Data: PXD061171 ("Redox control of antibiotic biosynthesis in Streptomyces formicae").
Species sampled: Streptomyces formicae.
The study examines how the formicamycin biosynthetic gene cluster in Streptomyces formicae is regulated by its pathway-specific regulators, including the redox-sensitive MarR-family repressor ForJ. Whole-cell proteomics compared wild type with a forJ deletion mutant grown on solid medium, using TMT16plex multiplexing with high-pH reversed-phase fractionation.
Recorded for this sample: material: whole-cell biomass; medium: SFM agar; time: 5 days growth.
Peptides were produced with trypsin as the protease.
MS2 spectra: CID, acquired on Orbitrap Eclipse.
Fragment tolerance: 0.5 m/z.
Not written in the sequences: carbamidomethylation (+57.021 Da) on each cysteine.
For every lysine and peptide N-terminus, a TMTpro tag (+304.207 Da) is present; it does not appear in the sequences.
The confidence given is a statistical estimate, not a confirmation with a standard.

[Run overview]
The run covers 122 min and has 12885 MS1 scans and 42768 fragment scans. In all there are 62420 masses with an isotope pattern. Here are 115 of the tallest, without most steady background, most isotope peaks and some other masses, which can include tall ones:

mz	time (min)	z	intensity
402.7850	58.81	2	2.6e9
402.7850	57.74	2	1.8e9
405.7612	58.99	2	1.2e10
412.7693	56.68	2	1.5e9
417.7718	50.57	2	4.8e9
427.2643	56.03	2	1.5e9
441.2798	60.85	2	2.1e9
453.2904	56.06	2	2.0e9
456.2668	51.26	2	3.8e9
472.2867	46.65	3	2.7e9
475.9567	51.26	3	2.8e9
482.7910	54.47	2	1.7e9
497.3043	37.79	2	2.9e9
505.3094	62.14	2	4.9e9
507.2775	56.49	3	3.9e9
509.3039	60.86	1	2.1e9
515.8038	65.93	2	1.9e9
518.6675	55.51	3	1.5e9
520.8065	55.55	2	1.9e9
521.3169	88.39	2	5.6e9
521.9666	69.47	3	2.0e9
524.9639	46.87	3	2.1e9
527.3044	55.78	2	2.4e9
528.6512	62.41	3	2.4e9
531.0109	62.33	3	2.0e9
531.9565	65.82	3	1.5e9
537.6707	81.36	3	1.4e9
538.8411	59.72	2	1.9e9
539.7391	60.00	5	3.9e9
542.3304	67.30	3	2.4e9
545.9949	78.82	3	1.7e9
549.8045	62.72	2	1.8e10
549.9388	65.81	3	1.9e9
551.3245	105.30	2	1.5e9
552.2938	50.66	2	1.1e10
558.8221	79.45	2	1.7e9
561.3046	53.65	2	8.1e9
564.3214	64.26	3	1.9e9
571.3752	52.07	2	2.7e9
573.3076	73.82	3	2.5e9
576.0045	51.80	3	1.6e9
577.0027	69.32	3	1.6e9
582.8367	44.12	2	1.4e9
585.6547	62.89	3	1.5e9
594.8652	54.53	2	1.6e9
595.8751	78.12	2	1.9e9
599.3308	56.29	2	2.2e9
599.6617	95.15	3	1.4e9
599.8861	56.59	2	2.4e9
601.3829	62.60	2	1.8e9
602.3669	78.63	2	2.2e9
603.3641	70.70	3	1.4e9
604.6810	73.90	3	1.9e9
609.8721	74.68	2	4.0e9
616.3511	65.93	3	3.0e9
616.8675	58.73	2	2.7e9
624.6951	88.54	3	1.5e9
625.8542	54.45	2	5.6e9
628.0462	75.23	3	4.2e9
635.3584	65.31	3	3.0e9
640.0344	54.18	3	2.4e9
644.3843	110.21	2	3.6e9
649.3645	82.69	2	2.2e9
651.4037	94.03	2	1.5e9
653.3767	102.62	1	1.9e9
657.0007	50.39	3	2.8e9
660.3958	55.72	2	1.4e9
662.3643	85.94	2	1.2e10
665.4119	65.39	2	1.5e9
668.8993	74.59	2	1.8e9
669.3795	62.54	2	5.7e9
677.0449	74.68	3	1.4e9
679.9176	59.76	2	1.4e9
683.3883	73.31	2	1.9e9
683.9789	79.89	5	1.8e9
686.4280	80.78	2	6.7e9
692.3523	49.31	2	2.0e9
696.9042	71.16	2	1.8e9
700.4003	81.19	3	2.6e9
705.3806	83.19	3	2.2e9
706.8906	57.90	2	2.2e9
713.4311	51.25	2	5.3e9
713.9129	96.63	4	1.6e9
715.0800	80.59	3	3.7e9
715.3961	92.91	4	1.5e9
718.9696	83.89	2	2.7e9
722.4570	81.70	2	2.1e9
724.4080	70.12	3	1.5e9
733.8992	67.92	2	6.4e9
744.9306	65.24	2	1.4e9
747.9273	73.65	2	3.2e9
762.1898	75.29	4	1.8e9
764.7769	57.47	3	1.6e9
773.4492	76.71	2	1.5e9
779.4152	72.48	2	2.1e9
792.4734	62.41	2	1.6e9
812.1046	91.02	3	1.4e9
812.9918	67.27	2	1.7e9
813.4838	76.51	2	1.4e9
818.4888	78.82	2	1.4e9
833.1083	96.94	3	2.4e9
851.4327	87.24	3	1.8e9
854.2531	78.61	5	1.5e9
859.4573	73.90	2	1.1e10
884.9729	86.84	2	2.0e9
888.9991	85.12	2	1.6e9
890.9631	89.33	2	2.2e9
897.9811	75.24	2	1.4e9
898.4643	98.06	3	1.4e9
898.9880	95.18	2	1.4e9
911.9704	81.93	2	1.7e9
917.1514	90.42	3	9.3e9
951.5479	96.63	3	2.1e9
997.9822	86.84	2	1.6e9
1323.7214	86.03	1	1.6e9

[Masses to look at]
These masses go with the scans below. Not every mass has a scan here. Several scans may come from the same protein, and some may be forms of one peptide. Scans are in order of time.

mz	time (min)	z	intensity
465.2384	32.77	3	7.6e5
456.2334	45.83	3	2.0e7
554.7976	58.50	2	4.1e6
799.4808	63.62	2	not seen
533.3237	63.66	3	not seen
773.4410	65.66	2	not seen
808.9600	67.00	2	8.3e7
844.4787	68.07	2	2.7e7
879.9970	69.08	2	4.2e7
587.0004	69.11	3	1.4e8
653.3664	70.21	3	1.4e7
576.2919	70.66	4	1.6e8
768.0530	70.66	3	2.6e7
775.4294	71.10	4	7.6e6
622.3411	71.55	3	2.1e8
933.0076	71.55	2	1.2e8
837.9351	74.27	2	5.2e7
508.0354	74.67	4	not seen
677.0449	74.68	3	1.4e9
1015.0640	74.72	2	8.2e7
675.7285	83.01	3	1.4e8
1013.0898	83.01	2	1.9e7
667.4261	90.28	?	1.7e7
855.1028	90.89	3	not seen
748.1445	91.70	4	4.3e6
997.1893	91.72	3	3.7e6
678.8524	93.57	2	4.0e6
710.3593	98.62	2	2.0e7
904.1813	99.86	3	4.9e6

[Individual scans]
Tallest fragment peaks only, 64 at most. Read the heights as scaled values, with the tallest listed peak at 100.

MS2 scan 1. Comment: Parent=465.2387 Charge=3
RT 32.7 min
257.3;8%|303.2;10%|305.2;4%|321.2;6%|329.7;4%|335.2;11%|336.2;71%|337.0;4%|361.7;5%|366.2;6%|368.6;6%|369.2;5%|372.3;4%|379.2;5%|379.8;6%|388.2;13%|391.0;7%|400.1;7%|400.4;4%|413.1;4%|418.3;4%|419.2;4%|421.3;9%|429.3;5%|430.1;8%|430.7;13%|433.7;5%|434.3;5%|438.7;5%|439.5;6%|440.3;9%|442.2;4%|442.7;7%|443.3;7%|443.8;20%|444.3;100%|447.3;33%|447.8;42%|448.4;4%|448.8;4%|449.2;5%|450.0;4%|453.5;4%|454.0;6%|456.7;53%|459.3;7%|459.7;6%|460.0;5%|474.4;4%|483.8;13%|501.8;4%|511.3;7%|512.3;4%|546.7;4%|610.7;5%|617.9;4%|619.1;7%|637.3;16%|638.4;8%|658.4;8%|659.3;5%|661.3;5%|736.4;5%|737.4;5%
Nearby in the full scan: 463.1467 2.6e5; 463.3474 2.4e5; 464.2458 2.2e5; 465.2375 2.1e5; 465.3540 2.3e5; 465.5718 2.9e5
Peak identities: 637.3 (b4), 303.2 (y2), 440.3 (y3), 658.4 (y5), 638.4 (b4 M+1), 511.3 (y4), 736.4 (b5), 419.2 (b2)
First choice: GGSMVM(ox)AHQR [0.98]
Protein: Geranyl diphosphate 2-C-methyltransferase (KY5_0685, A0A291Q2F3)

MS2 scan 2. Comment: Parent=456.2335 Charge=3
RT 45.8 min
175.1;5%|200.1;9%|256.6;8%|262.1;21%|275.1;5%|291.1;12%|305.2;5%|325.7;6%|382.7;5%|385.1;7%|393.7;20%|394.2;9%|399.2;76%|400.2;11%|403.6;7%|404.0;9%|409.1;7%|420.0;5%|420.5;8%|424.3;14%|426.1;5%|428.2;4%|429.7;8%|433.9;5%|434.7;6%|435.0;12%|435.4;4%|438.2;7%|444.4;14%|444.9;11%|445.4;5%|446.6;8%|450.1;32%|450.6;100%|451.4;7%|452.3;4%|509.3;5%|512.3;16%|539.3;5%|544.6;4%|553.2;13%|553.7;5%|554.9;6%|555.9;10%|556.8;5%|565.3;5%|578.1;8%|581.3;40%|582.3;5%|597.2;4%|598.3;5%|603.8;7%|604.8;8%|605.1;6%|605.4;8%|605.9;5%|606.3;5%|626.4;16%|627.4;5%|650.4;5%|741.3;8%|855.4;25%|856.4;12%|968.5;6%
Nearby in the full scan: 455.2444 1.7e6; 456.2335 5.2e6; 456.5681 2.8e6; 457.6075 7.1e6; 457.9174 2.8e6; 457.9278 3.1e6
Peak identities: 450.6 (parent-H2O+++), 399.2 (y3), 581.3 (b2), 855.4 (b4), 262.1 (y2), 393.7 (y6++), 626.4 (y5), 512.3 (y4), 424.3 (a1), 553.2 (b6++), 856.4 (b4 M+1), 400.2 (y3 M+1), 200.1 (y3++), 741.3 (b3), 968.5 (b5), 175.1 (y1), 582.3 (b2 M+1), 627.4 (y5 M+1), 428.2 (b4++)
First choice: FECNIHSR [0.99]
Protein: Geranyl diphosphate 2-C-methyltransferase (KY5_0685, A0A291Q2F3)

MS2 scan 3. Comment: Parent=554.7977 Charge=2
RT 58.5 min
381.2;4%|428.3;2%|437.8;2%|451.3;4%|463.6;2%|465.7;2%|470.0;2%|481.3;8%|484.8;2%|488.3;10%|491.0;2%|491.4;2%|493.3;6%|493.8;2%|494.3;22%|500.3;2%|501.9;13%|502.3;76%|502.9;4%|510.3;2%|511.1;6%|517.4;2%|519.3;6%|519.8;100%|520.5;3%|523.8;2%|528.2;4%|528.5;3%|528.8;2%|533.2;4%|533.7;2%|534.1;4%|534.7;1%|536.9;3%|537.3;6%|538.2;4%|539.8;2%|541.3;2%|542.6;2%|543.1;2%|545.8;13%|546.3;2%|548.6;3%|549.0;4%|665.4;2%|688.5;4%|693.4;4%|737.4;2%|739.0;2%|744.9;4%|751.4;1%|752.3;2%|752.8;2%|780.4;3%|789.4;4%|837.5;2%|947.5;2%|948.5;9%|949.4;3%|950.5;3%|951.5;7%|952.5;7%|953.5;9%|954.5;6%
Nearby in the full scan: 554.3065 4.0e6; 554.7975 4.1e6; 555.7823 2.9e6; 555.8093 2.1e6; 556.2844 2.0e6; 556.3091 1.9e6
Peak identities: 545.8 (parent-H2O++), 693.4 (b3), 780.4 (b4), 837.5 (b5)
First choice: WMASGPR [0.85]
Protein: Fumarate hydratase class II (fumC, A0A291QF94)

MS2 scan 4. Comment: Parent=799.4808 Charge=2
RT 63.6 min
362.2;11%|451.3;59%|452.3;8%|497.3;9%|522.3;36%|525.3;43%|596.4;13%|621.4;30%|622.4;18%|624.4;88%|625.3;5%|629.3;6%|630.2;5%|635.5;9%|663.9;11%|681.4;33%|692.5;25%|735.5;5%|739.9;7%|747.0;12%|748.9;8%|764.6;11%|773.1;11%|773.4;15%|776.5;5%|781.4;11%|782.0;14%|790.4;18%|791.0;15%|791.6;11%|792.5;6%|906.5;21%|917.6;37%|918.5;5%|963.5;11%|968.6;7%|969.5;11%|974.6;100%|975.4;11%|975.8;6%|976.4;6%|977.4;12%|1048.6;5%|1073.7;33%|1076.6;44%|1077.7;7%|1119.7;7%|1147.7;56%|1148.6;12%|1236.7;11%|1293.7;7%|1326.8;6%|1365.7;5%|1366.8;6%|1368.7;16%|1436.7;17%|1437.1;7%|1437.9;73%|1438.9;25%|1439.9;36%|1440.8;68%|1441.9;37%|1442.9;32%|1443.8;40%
Peak identities: 974.6 (y7), 624.4 (b3), 451.3 (y1), 1147.7 (b9), 1076.6 (b8), 525.3 (b2), 917.6 (y6), 522.3 (y2), 1073.7 (y8), 681.4 (b4), 692.5 (y4), 906.5 (b6), 790.4 (parent-H2O++), 596.4 (a3), 1148.6 (b9 M+1), 1236.7 (y9), 362.2 (b1), 963.5 (b7), 635.5 (y3), 497.3 (a2), 452.3 (y1 M+1), 1077.7 (b8 M+1), 1119.7 (a9), 918.5 (y6 M+1), 625.3 (b3 M+1), 1048.6 (a8)
First choice: GYVGPQGLAK [0.99]
Protein: Proline--tRNA ligase (proS, A0A291QGY0)

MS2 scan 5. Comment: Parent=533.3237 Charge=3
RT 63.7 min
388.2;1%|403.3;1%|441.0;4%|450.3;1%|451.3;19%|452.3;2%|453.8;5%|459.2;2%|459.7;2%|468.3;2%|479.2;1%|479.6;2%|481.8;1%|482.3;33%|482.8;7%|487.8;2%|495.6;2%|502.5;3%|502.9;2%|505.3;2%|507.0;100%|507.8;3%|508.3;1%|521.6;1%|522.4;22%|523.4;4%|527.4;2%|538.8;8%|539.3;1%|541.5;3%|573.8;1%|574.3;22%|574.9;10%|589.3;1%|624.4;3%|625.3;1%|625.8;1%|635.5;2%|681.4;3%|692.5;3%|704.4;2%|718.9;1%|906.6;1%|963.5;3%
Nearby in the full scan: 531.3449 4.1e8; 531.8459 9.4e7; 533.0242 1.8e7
The same neutral mass as scan 4, in a different charge state and at about the same time. Recurring here: that scan's b3, b4, b7, y1, y2 and y4.
Peak identities: 482.3 (b7++), 574.3 (b9++), 522.4 (y2), 451.3 (y1), 538.8 (b8++), 453.8 (b6++), 523.4 (y2 M+1), 681.4 (b4), 963.5 (b7), 624.4 (b3), 692.5 (y4), 459.2 (y6++), 452.3 (y1 M+1), 625.3 (b3 M+1)
First choice: GYVGPQGLAK [0.99]
Protein: Proline--tRNA ligase (proS, A0A291QGY0)

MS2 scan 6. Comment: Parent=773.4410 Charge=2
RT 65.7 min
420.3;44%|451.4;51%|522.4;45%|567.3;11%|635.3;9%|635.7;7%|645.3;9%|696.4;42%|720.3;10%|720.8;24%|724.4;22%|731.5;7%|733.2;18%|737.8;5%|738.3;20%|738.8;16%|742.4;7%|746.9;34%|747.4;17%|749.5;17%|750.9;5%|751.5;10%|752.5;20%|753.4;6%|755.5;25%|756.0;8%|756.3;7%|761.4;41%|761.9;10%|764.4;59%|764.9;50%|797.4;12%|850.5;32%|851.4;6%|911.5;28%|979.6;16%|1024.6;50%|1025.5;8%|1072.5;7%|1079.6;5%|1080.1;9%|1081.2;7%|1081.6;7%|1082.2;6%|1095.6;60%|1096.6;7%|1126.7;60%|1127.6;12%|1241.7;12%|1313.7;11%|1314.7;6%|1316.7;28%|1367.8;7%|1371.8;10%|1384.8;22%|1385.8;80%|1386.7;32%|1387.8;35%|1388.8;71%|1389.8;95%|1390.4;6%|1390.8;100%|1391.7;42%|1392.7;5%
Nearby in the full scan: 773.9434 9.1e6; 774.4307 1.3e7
Peak identities: 1095.6 (b7), 1126.7 (y7), 764.4 (parent-H2O++), 451.4 (y1), 1024.6 (b6), 522.4 (y2), 420.3 (b1), 696.4 (b3), 850.5 (y5), 911.5 (b5), 749.5 (y4), 979.6 (y6), 797.4 (b4), 1127.6 (y7 M+1), 567.3 (b2), 1025.5 (b6 M+1), 1096.6 (b7 M+1), 731.5 (y4-H2O), 851.4 (y5 M+1)
First choice: DFETNLAK [0.99]
Protein: Putative cellulose-binding protein (KY5_5514c, A0A291QFZ4)

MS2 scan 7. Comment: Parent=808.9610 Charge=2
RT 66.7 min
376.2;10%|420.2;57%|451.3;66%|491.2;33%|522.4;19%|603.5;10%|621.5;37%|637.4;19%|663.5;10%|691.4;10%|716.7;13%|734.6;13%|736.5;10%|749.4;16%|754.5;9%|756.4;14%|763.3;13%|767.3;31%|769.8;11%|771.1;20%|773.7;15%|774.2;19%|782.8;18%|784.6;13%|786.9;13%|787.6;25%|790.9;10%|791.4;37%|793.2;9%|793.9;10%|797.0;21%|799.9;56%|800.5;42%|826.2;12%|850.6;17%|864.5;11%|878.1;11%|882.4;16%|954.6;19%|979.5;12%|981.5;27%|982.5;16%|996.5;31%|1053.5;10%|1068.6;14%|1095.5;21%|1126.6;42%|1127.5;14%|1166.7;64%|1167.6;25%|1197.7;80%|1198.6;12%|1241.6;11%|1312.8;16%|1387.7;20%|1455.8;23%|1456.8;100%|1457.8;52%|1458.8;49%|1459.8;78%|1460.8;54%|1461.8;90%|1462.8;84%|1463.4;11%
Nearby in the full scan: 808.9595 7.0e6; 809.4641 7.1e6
Compared with scan 6, the neutral mass is about 71.04 Da heavier. Shared peaks include that scan's y1, y2, y5, y6 and y7. Moved by the same mass: that scan's b1 to 491.2 (b2 here), b3 to 767.3 (b4 here), b6 to 1095.5 (b7 here), b7 to 1166.7 (b8 here).
Peak identities: 451.3 (y1), 1166.7 (b8), 799.9 (parent-H2O++), 1126.6 (y7), 621.5 (y8++), 491.2 (b2), 767.3 (b4), 1167.6 (b8 M+1), 1095.5 (b7), 522.4 (y2), 850.6 (y5), 749.4 (y4 or b4-H2O), 1127.5 (y7 M+1), 979.5 (y6), 1241.6 (y8), 376.2 (b1)
First choice: ADFETNLAK [0.99]
Protein: Putative cellulose-binding protein (KY5_5514c, A0A291QFZ4)

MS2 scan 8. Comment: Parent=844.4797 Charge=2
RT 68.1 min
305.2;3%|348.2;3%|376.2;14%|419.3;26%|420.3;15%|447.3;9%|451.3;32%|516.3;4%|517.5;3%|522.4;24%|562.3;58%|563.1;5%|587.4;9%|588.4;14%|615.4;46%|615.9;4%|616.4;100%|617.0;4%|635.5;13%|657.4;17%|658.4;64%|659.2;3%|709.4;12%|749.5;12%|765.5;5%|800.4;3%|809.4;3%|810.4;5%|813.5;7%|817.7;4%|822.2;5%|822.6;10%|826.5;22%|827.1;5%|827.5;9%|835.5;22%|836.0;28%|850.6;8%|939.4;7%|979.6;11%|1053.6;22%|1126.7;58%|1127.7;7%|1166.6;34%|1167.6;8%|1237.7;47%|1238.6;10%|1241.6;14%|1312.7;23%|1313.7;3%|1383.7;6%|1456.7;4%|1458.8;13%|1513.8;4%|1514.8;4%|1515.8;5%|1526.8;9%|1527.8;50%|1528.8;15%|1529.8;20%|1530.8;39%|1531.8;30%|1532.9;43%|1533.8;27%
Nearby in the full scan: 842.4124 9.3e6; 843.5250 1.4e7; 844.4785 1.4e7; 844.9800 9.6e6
Against scan 7, the neutral mass is about 71.04 Da heavier. Shared peaks include that scan's b1, y1, y2, y5, y6, y7 and y8. Moved by the same mass: scan 7's b2 to 562.3 (b3 here), b7 to 1166.6 (b8 here), b8 to 1237.7 (b9 here).
Peak identities: 562.3 (b3), 1126.7 (y7), 1237.7 (b9), 1166.6 (b8), 451.3 (y1), 419.3 (a2), 522.4 (y2), 1312.7 (y9), 835.5 (parent-H2O++), 1053.6 (b7), 376.2 (b1), 1241.6 (y8), 635.5 (y3), 709.4 (b4), 749.5 (y4), 979.6 (y6), 1238.6 (b9 M+1), 447.3 (b2), 1167.6 (b8 M+1), 850.6 (y5), 939.4 (b6), 1127.7 (y7 M+1), 810.4 (a5), 348.2 (a1), 1313.7 (y9 M+1)
First choice: AADFETNLAK [0.99]
Protein: Putative cellulose-binding protein (KY5_5514c, A0A291QFZ4)

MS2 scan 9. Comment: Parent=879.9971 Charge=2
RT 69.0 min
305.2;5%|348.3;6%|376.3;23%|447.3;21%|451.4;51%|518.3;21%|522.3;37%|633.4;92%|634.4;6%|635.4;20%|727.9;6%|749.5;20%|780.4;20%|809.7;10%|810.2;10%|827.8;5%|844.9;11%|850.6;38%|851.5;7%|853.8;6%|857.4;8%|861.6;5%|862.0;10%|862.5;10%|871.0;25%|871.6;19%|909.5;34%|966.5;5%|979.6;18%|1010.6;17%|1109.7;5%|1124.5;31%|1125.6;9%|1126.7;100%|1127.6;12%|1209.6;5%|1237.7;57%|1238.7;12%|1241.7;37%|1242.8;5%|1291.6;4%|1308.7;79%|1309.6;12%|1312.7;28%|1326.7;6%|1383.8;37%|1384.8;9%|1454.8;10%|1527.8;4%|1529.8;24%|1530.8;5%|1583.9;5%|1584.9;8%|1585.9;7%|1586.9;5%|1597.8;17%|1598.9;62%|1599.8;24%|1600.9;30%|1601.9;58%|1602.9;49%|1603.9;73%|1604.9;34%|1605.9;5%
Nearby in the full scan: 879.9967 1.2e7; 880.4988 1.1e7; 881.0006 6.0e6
Relative to scan 8, this peptide measures about 71.03 Da heavier. Recurring here: that scan's y2, y3, y4, y5, y6, y7, y8 and y9. Shifted by that mass: scan 8's b3 to 633.4 (b4 here), b4 to 780.4 (b5 here), b6 to 1010.6 (b7 here), b7 to 1124.5 (b8 here), b8 to 1237.7 (b9 here).
Peak identities: 1126.7 (y7), 633.4 (b4), 1308.7 (b10), 1237.7 (b9), 451.4 (y1), 850.6 (y5), 1383.8 (y10), 522.3 (y2), 1241.7 (y8), 909.5 (b6), 1124.5 (b8), 1312.7 (y9), 871.0 (parent-H2O++), 376.3 (b1), 518.3 (b3), 447.3 (b2), 780.4 (b5), 635.4 (y3), 749.5 (y4), 979.6 (y6), 1010.6 (b7), 1238.7 (b9 M+1), 1309.6 (b10 M+1), 1127.6 (y7 M+1), 1384.8 (y10 M+1), 1125.6 (b8 M+1), 851.5 (y5 M+1), 348.3 (a1), 634.4 (b4 M+1), 1242.8 (y8 M+1), 1209.6 (a9), 1109.7 (y7-NH3), 1291.6 (b10-NH3)
First choice: AAADFETNLAK [0.99]
Protein: Putative cellulose-binding protein (KY5_5514c, A0A291QFZ4)

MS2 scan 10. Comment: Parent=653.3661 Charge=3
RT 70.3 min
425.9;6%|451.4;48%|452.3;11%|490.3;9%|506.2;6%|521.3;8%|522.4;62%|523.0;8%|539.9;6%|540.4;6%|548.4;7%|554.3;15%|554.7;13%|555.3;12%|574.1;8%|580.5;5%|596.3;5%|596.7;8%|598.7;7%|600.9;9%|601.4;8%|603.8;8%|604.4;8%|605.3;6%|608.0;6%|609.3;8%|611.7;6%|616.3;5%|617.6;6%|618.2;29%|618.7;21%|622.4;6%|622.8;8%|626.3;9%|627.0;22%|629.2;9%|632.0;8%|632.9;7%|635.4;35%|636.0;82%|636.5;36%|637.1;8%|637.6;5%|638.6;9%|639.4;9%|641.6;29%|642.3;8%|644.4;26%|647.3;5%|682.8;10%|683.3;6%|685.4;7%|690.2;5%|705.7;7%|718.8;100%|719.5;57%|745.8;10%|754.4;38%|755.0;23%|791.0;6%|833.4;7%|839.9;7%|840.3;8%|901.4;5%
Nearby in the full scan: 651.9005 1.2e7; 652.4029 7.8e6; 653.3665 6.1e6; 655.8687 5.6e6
Compared with scan 9, this peptide measures about 199.10 Da heavier. The peaks in common include that scan's y1, y2 and y3.
Peak identities: 718.8 (b11++), 522.4 (y2), 451.4 (y1), 754.4 (b12++), 635.4 (y3), 554.7 (b8++ or y7-H2O++), 452.3 (y1 M+1), 490.3 (y6++ or b7++)
First choice: AQAAADFETNLAK [0.75]
Protein: Putative cellulose-binding protein (KY5_5514c, A0A291QFZ4), if the peptide is right

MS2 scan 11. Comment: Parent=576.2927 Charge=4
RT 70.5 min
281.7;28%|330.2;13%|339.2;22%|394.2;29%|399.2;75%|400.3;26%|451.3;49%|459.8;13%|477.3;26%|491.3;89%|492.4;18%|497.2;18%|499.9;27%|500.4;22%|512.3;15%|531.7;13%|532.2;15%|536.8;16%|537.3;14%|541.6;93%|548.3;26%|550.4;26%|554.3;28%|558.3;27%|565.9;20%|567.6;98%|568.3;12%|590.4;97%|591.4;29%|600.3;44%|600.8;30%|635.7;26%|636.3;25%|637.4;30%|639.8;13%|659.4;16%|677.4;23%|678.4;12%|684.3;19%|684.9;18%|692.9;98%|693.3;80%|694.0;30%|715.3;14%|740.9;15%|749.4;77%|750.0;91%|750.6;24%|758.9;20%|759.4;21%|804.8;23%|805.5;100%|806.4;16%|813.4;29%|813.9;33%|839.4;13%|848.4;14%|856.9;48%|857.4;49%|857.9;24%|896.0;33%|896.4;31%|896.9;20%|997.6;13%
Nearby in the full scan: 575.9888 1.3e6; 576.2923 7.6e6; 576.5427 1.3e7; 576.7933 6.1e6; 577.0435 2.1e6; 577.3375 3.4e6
Compared with scan 2, this peptide measures about 935.46 Da heavier. Recurring here: scan 2's y3 and y4. Moved by the same mass, divided by the ion's charge: scan 2's b4++ to 896.0 (b12++ here).
Peak identities: 805.5 (b4), 692.9 (y11++), 590.4 (b2), 491.3 (b1), 749.4 (y12++), 399.2 (y3), 857.4 (y14++), 600.3 (y9++), 896.0 (b12++), 813.4 (y13++), 591.4 (b2 M+1), 400.3 (y3 M+1), 635.7 (y10++), 677.4 (b3), 758.9 (b10++), 492.4 (b1 M+1), 659.4 (b3-H2O), 806.4 (b4 M+1), 512.3 (y4), 531.7 (y8++), 678.4 (b3 M+1)
First choice: WVSQINAHFECNIHSR [0.99]
Protein: Geranyl diphosphate 2-C-methyltransferase (KY5_0685, A0A291Q2F3)

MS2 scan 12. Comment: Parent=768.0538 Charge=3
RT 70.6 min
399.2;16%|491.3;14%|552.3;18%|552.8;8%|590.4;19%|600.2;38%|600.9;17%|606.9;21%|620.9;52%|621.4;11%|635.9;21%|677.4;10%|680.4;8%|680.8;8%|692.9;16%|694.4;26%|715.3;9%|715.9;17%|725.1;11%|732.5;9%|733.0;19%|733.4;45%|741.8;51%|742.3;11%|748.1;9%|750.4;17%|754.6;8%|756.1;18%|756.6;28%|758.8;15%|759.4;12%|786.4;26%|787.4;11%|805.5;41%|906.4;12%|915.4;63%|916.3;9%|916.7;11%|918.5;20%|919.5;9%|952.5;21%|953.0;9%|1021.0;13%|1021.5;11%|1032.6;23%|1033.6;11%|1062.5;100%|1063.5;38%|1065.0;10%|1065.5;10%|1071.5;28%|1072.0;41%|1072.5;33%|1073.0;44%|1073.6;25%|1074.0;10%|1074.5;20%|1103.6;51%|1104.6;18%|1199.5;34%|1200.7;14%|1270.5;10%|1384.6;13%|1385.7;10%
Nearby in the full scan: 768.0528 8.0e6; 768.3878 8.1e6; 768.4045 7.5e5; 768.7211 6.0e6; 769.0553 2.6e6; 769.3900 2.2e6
Same neutral mass as scan 11, at another charge and at about the same time. The peaks in common include scan 11's b2, b3, b4, b10++, y3, y9++, y10++ and y11++.
Peak identities: 1062.5 (y8), 915.4 (y7), 620.9 (b8++), 1103.6 (b7), 805.5 (b4), 1063.5 (y8 M+1), 600.2 (y9++), 1199.5 (y9), 694.4 (b9++), 786.4 (y6), 1032.6 (b6), 952.5 (b13++), 635.9 (y10++), 918.5 (b5), 590.4 (b2), 1104.6 (b7 M+1), 692.9 (y11++), 399.2 (y3), 758.8 (b10++), 491.3 (b1), 1200.7 (y9 M+1), 1384.6 (y11), 1021.0 (b14++), 906.4 (y15++), 1033.6 (b6 M+1), 1270.5 (y10), 677.4 (b3), 1385.7 (y11 M+1), 916.3 (y7 M+1), 919.5 (b5 M+1)
First choice: WVSQINAHFECNIHSR [0.99]
Protein: Geranyl diphosphate 2-C-methyltransferase (KY5_0685, A0A291Q2F3)

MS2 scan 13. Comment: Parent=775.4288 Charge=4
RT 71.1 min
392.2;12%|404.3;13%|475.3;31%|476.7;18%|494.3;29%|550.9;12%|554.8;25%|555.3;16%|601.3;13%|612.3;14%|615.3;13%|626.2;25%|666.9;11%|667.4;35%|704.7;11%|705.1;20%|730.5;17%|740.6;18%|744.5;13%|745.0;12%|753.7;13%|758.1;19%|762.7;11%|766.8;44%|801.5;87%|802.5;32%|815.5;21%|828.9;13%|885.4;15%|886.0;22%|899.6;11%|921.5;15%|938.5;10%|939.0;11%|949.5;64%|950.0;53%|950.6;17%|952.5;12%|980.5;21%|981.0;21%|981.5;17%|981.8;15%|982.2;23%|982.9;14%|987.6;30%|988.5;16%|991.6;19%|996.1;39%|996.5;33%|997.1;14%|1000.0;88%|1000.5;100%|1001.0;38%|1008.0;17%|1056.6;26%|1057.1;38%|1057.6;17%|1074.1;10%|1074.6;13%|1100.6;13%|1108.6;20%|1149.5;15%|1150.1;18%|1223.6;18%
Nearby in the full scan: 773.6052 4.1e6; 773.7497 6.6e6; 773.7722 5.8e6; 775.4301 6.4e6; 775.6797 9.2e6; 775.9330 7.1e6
Peak identities: 1000.5 (y17++), 801.5 (b6), 949.5 (y16++), 766.8 (y19+++), 996.1 (b14++), 1057.1 (y18++), 667.4 (y17+++), 802.5 (b6 M+1), 475.3 (b2), 987.6 (b7), 554.8 (y11++), 886.0 (y14++), 815.5 (y8), 1108.6 (y11), 1150.1 (y19++), 1223.6 (y12), 730.5 (b5), 988.5 (b7 M+1), 921.5 (y15++), 612.3 (y12++), 744.5 (y7), 1100.6 (b8), 1074.6 (b16++), 615.3 (y6), 404.3 (b1), 952.5 (y9), 939.0 (b13++)
First choice: VAPGTAWITGANKDGVHAENVVAGR [0.99]
Protein: Proline--tRNA ligase (proS, A0A291QGY0)

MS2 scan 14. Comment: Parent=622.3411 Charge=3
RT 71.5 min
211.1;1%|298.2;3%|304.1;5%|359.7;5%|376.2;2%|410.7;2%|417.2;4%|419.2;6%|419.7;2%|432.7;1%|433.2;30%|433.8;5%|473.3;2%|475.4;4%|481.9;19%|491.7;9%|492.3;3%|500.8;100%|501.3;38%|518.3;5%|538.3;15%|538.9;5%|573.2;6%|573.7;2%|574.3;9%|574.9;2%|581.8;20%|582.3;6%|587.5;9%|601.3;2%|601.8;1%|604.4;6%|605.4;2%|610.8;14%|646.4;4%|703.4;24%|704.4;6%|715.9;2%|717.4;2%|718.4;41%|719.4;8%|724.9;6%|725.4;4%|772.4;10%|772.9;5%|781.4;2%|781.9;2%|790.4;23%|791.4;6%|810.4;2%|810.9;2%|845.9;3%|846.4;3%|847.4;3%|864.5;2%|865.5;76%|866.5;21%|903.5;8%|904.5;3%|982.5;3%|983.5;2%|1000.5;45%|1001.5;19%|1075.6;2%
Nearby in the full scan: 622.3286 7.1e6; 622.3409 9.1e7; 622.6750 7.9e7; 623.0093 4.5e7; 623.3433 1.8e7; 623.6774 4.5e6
Peak identities: 500.8 (y9++), 865.5 (b5), 1000.5 (y9), 718.4 (b4), 433.2 (b5++), 703.4 (y6), 790.4 (y7), 866.5 (b5 M+1), 581.8 (b8++), 481.9 (b6++), 1001.5 (y9 M+1), 538.3 (b7++), 610.8 (b9++), 772.4 (y7-H2O or b12-H2O++), 574.3 (y10++), 491.7 (y9-H2O++), 903.5 (y8), 719.4 (b4 M+1), 604.4 (b3), 791.4 (y7 M+1), 704.4 (y6 M+1), 724.9 (b11++), 304.1 (y2), 518.3 (y4), 646.4 (y5), 417.2 (y3), 475.4 (b2), 847.4 (b5-H2O), 904.5 (y8 M+1), 845.9 (b13++), 781.4 (b12++), 1075.6 (b7), 605.4 (b3 M+1), 376.2 (b1)
First choice: AVENFPISGQTLER [0.99]
Protein: Fumarate hydratase class II (fumC, A0A291QF94)

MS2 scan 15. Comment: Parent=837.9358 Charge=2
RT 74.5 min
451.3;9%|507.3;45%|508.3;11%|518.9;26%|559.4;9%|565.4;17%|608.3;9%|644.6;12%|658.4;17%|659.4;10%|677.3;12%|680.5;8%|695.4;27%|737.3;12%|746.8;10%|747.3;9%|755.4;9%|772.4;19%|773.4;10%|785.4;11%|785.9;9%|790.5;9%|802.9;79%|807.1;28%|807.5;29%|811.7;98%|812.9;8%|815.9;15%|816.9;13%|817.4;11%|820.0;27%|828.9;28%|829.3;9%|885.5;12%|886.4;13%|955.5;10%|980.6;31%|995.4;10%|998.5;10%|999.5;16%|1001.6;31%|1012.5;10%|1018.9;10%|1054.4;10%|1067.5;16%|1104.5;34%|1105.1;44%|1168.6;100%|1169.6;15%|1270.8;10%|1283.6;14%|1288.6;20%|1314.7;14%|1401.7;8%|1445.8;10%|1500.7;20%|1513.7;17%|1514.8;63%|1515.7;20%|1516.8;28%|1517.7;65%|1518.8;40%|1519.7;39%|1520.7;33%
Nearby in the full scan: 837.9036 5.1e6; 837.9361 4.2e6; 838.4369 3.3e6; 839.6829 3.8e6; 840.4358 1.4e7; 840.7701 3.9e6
Peak identities: 1168.6 (y10), 507.3 (b2), 980.6 (y8), 828.9 (parent-H2O++), 695.4 (b4), 1500.7 (b11), 1288.6 (b9), 1067.5 (y9), 1169.6 (y10 M+1), 1283.6 (y11), 677.3 (b4-H2O), 508.3 (b2 M+1), 955.5 (b6), 1012.5 (b7), 608.3 (b3), 1401.7 (b10)
First choice: SDTSPYGFELVR [0.99]
Protein: Putative cellulose-binding protein (KY5_5514c, A0A291QFZ4)

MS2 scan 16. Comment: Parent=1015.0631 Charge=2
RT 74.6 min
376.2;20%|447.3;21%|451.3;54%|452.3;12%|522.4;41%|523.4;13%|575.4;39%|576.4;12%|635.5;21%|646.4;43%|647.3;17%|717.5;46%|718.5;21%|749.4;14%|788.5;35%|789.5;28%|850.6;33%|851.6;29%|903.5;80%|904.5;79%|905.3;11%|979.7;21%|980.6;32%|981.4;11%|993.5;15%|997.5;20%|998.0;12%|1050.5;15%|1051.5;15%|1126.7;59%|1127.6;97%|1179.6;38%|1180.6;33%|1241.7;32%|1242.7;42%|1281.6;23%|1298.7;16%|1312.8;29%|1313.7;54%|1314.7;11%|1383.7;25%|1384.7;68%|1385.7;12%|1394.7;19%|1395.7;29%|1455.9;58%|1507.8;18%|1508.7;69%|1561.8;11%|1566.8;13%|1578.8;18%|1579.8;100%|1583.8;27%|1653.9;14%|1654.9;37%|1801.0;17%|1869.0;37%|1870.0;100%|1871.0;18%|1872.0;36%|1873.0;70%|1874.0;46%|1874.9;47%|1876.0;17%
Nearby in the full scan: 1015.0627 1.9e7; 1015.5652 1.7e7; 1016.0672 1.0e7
Compared with scan 9, this peptide measures about 270.13 Da heavier. Recurring here: scan 9's y3, y4, y5, y6, y7, y8, y9 and y10. Shifted by that mass: scan 9's b3 to 788.5 (b6 here), b4 to 903.5 (b7 here), b5 to 1050.5 (b8 here), b6 to 1179.6 (b9 here), b8 to 1394.7 (b11 here).
Peak identities: 903.5 (b7), 1126.7 (y7), 451.3 (y1), 717.5 (b5), 646.4 (b4), 522.4 (y2), 575.4 (b3), 1179.6 (b9), 788.5 (b6), 1180.6 (b9 M+1), 850.6 (y5), 1241.7 (y8), 1312.8 (y9), 1383.7 (y10), 635.5 (y3), 447.3 (b2), 979.7 (y6), 718.5 (b5 M+1), 376.2 (b1), 1394.7 (b11), 1578.8 (b13), 1507.8 (b12), 647.3 (b4 M+1), 1050.5 (b8), 749.4 (y4), 1653.9 (y13), 523.4 (y2 M+1), 452.3 (y1 M+1), 576.4 (b3 M+1), 1561.8 (b13-NH3)
First choice: AAQAAADFETNLAK [0.99]
Protein: Putative cellulose-binding protein (KY5_5514c, A0A291QFZ4)

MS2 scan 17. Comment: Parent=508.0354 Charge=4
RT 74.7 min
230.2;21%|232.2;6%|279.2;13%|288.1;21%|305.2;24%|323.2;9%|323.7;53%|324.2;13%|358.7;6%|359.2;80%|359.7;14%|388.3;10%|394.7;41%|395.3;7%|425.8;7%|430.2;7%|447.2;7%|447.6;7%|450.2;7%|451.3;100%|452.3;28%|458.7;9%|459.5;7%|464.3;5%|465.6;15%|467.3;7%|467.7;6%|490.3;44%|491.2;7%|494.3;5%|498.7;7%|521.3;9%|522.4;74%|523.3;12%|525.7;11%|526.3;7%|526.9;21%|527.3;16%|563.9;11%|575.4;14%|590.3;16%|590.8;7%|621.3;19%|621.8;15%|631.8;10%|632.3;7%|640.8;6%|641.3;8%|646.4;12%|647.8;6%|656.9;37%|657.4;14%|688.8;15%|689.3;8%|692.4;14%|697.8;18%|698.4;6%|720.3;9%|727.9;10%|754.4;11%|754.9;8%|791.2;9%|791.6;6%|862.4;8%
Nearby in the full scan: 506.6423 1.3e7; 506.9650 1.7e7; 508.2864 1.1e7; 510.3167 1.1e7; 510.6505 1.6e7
The same neutral mass as scan 16, at another charge and at about the same time. Recurring here: scan 16's b2, b3, b4, y1 and y2.
Peak identities: 451.3 (y1), 359.2 (b5++), 522.4 (y2), 490.3 (y6++), 394.7 (b6++), 656.9 (y9++), 621.3 (y8++), 697.8 (b11++), 590.3 (b9++), 692.4 (y10++), 575.4 (b3), 523.3 (y2 M+1), 646.4 (b4), 754.4 (b12++), 563.9 (y7++), 525.7 (b8++), 727.9 (y11++), 447.2 (b2), 425.8 (y5++)
First choice: AAQAAADFETNLAK [0.99]
Protein: Putative cellulose-binding protein (KY5_5514c, A0A291QFZ4)

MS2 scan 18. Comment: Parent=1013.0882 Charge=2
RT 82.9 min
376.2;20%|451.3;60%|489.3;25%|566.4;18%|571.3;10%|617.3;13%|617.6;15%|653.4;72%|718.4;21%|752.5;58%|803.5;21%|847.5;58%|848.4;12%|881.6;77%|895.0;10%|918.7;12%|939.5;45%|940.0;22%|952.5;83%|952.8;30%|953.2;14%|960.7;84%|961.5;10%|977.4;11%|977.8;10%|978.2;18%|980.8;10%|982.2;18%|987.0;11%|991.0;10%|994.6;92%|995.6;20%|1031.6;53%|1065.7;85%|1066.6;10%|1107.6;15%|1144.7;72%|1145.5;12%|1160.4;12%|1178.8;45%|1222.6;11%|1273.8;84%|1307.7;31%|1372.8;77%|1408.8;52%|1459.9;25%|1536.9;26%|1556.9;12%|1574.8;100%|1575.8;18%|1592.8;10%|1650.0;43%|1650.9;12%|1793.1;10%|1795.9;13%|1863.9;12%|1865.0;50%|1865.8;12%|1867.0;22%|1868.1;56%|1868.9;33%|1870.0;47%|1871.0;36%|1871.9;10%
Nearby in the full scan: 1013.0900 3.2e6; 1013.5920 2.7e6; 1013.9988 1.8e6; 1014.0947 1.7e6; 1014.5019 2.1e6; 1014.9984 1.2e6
Peak identities: 1574.8 (b12), 994.6 (y6), 1065.7 (y7), 960.7 (b6), 1273.8 (b9), 1372.8 (b10), 881.6 (y5), 653.4 (y3), 1144.7 (b8), 451.3 (y1), 752.5 (y4), 847.5 (b5), 1031.6 (b7), 1408.8 (y10), 1178.8 (y8), 1650.0 (y12), 1307.7 (y9), 1536.9 (y11), 489.3 (b2), 1459.9 (b11), 718.4 (b4), 995.6 (y6 M+1), 376.2 (b1), 566.4 (y2), 1575.8 (b12 M+1), 617.6 (b3), 1650.9 (y12 M+1), 1556.9 (b12-H2O), 848.4 (b5 M+1), 961.5 (b6 M+1), 1066.6 (y7 M+1)
First choice: ALQTELALEVSDK [0.99]
Protein: Proline--tRNA ligase (proS, A0A291QGY0)

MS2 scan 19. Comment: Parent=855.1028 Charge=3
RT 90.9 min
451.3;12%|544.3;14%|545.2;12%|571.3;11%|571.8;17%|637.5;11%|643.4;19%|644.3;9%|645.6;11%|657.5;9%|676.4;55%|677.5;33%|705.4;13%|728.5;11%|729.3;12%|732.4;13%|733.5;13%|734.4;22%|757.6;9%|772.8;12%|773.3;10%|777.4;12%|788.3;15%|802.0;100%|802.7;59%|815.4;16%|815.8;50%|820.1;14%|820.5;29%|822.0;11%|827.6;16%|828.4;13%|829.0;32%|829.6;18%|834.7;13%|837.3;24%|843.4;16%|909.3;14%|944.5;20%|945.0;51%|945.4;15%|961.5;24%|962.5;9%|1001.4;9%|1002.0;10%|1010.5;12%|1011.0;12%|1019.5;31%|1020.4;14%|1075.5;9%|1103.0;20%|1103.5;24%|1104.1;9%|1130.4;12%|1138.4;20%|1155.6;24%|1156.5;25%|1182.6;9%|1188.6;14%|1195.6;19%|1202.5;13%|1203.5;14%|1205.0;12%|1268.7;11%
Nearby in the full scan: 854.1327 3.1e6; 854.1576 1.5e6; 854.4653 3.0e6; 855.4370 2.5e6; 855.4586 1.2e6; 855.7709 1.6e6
Peak identities: 802.0 (b12++), 676.4 (y6), 945.0 (b15++), 815.8 (b20+++), 1019.5 (b7), 961.5 (y9), 1155.6 (y11), 1020.4 (b7 M+1), 705.4 (b4), 772.8 (y14++), 1268.7 (y12), 962.5 (y9 M+1), 1001.4 (b16++ or b7-H2O), 1182.6 (b8)
First choice: LESAQADYLLGHLGDIGRDDT [0.90]
Protein: Geranyl diphosphate 2-C-methyltransferase (KY5_0685, A0A291Q2F3)

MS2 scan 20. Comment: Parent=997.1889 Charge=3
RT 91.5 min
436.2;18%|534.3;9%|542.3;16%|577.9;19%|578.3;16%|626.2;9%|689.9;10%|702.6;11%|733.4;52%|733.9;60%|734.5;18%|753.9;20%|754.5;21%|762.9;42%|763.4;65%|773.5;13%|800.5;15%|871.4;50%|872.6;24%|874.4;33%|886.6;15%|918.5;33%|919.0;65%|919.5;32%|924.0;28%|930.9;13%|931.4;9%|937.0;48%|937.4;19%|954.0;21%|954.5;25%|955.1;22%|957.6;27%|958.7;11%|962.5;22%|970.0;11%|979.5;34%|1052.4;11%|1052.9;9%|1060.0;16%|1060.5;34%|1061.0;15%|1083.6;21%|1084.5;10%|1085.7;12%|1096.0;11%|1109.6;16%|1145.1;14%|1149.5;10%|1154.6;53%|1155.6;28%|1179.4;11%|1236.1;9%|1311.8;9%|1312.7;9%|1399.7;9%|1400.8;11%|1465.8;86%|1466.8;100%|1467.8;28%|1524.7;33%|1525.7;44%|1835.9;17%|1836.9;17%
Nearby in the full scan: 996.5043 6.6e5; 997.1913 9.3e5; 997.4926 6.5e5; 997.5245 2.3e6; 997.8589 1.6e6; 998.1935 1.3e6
Peak identities: 1465.8 (y14), 733.9 (y14++), 1154.6 (b9), 871.4 (b6), 762.9 (b13++), 1060.5 (y21++), 918.5 (y18++), 1524.7 (b13), 1155.6 (b9 M+1), 957.6 (y9), 954.5 (y19++), 872.6 (b6 M+1), 1083.6 (b8), 753.9 (b13-H2O++), 577.9 (b9++), 436.2 (b6++), 1835.9 (y18), 1836.9 (y18 M+1), 542.3 (b8++), 886.6 (y8), 800.5 (b5), 773.5 (y7), 1085.7 (y10), 1052.4 (b19++), 958.7 (y9 M+1), 1096.0 (y22++), 1084.5 (b8 M+1), 626.2 (b10++), 534.3 (b3), 1311.8 (y12), 1312.7 (y12 M+1), 1236.1 (b23-NH3++ or b23-H2O++), 1399.7 (b26-NH3++ or b26-H2O++)
First choice: TAGHEAPDAPGSEPGPEQALASLTLLR [0.99]
Protein: Hsp18 transcriptional regulator (KY5_7553c, A0A291QLI6)

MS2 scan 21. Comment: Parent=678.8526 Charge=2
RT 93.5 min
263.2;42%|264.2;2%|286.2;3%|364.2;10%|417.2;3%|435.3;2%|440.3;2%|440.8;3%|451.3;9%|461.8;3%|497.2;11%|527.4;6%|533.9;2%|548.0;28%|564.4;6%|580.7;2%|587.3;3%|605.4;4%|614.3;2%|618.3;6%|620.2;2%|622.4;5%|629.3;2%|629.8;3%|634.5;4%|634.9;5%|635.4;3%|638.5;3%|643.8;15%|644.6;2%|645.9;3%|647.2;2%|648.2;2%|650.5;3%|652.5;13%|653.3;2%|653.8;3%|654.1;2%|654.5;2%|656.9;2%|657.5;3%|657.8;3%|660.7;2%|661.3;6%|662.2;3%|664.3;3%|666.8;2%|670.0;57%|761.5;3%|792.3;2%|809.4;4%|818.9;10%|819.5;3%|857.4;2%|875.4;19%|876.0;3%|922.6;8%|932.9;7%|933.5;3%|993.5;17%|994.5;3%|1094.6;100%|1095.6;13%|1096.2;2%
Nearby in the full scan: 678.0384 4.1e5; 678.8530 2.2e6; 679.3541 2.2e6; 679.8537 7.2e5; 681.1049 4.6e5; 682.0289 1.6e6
Peak identities: 1094.6 (b7), 670.0 (parent-H2O++), 263.2 (y2), 993.5 (b6), 1095.6 (b7 M+1), 364.2 (y3), 922.6 (b5), 564.4 (b2), 809.4 (b4), 994.5 (b6 M+1), 417.2 (y4-H2O), 650.5 (a3), 435.3 (y4)
First choice: VCNMLATPF [0.98]
Protein: Geranyl diphosphate 2-C-methyltransferase (KY5_0685, A0A291Q2F3)

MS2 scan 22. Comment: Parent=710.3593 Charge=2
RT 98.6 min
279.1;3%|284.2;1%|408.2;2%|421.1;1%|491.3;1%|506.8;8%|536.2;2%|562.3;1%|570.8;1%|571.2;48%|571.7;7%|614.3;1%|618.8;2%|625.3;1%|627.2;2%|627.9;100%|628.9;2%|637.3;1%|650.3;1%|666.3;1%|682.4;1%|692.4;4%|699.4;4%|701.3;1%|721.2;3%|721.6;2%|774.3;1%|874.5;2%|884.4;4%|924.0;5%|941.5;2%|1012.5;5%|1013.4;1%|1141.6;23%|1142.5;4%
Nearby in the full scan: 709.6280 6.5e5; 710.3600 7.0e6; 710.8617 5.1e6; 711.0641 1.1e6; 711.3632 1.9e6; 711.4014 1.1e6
Peak identities: 1141.6 (b7), 1012.5 (b6), 884.4 (b4), 1142.5 (b7 M+1), 699.4 (y6), 279.1 (y2), 721.2 (b3), 408.2 (y3), 1013.4 (b6 M+1)
First choice: WTEYGAELF [0.90]
Protein: Proline--tRNA ligase (proS, A0A291QGY0)

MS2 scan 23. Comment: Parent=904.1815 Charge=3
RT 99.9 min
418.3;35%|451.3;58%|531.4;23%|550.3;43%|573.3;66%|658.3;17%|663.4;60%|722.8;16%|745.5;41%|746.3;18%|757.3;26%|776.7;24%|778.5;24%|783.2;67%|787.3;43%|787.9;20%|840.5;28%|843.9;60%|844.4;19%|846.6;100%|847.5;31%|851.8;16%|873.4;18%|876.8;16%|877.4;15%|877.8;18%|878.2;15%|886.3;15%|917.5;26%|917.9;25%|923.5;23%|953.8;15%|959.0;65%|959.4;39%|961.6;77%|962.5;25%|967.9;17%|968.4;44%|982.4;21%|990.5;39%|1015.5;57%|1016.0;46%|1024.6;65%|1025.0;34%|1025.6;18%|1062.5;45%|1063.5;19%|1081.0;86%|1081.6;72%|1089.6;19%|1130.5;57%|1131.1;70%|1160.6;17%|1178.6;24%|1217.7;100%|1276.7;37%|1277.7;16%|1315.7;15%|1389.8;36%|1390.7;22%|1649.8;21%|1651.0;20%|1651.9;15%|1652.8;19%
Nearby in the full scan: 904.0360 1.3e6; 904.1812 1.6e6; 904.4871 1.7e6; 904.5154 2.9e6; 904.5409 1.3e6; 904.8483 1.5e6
Peak identities: 1081.0 (b17++), 1131.1 (b18++), 959.0 (b15-H2O++), 663.4 (y3), 843.9 (b13++), 451.3 (y1), 968.4 (b15++), 550.3 (y2), 787.3 (b12++), 1025.0 (b16++), 917.5 (b14++), 776.7 (y4), 1178.6 (b9), 923.5 (b6), 1089.6 (y16++), 877.8 (y5), 658.3 (b10++), 1160.6 (b9-H2O), 722.8 (b11++), 1315.7 (b10)
First choice: GGDYLLGPTHEEIFTLLVK [0.99]
Protein: Proline--tRNA ligase (proS, A0A291QGY0)

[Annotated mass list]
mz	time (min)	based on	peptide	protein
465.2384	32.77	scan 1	GGSMVM(ox)AHQR	Geranyl diphosphate 2-C-methyltransferase (A0A291Q2F3)
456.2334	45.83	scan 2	FECNIHSR	Geranyl diphosphate 2-C-methyltransferase (A0A291Q2F3)
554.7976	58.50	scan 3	WMASGPR	fumC
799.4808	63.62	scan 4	GYVGPQGLAK	proS
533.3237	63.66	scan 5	GYVGPQGLAK	proS
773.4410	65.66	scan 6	DFETNLAK	Putative cellulose-binding protein (A0A291QFZ4)
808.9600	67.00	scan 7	ADFETNLAK	Putative cellulose-binding protein (A0A291QFZ4)
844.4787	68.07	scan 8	AADFETNLAK	Putative cellulose-binding protein (A0A291QFZ4)
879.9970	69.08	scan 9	AAADFETNLAK	Putative cellulose-binding protein (A0A291QFZ4)
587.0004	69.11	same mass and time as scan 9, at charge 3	AAADFETNLAK	Putative cellulose-binding protein (A0A291QFZ4)
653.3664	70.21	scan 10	AQAAADFETNLAK (uncertain)	Putative cellulose-binding protein (A0A291QFZ4), if the peptide is right
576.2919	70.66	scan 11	WVSQINAHFECNIHSR	Geranyl diphosphate 2-C-methyltransferase (A0A291Q2F3)
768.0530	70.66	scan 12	WVSQINAHFECNIHSR	Geranyl diphosphate 2-C-methyltransferase (A0A291Q2F3)
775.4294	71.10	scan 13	VAPGTAWITGANKDGVHAENVVAGR	proS
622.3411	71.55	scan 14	AVENFPISGQTLER	fumC
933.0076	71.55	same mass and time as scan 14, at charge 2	AVENFPISGQTLER	fumC
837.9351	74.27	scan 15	SDTSPYGFELVR	Putative cellulose-binding protein (A0A291QFZ4)
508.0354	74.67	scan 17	AAQAAADFETNLAK	Putative cellulose-binding protein (A0A291QFZ4)
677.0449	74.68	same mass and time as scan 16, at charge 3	AAQAAADFETNLAK	Putative cellulose-binding protein (A0A291QFZ4)
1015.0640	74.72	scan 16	AAQAAADFETNLAK	Putative cellulose-binding protein (A0A291QFZ4)
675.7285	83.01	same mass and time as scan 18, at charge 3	ALQTELALEVSDK	proS
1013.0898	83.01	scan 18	ALQTELALEVSDK	proS
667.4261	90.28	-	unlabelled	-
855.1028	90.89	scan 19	LESAQADYLLGHLGDIGRDDT	Geranyl diphosphate 2-C-methyltransferase (A0A291Q2F3)
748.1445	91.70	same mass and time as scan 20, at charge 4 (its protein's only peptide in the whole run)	TAGHEAPDAPGSEPGPEQALASLTLLR	Hsp18 transcriptional regulator (A0A291QLI6) (rests on one peptide)
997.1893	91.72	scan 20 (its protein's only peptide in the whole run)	TAGHEAPDAPGSEPGPEQALASLTLLR	Hsp18 transcriptional regulator (A0A291QLI6) (rests on one peptide)
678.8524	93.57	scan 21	VCNMLATPF	Geranyl diphosphate 2-C-methyltransferase (A0A291Q2F3)
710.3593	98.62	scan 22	WTEYGAELF	proS
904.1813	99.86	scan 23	GGDYLLGPTHEEIFTLLVK	proS

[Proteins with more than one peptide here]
- Scans 1, 2, 11, 12, 19 and 21: 5 peptides of Geranyl diphosphate 2-C-methyltransferase (KY5_0685, A0A291Q2F3). These scans cover residues 85-105, 114-123, 158-166 and 219-234 of its 297 residues.
- Scans 3 and 14: 2 peptides of Fumarate hydratase class II (fumC, A0A291QF94). These scans cover residues 38-51 and 300-306 of its 470 residues.
- Scans 4, 5, 13, 18, 22 and 23: 5 peptides of Proline--tRNA ligase (proS, A0A291QGY0). These scans cover residues 90-98, 105-123, 334-343, 352-376 and 483-495 of its 564 residues.
- Scans 6, 7, 8, 9, 15, 16 and 17: 6 peptides of Putative cellulose-binding protein (KY5_5514c, A0A291QFZ4). These scans cover residues 2-13 and 169-182 of its 311 residues. Scan 10 may belong here too.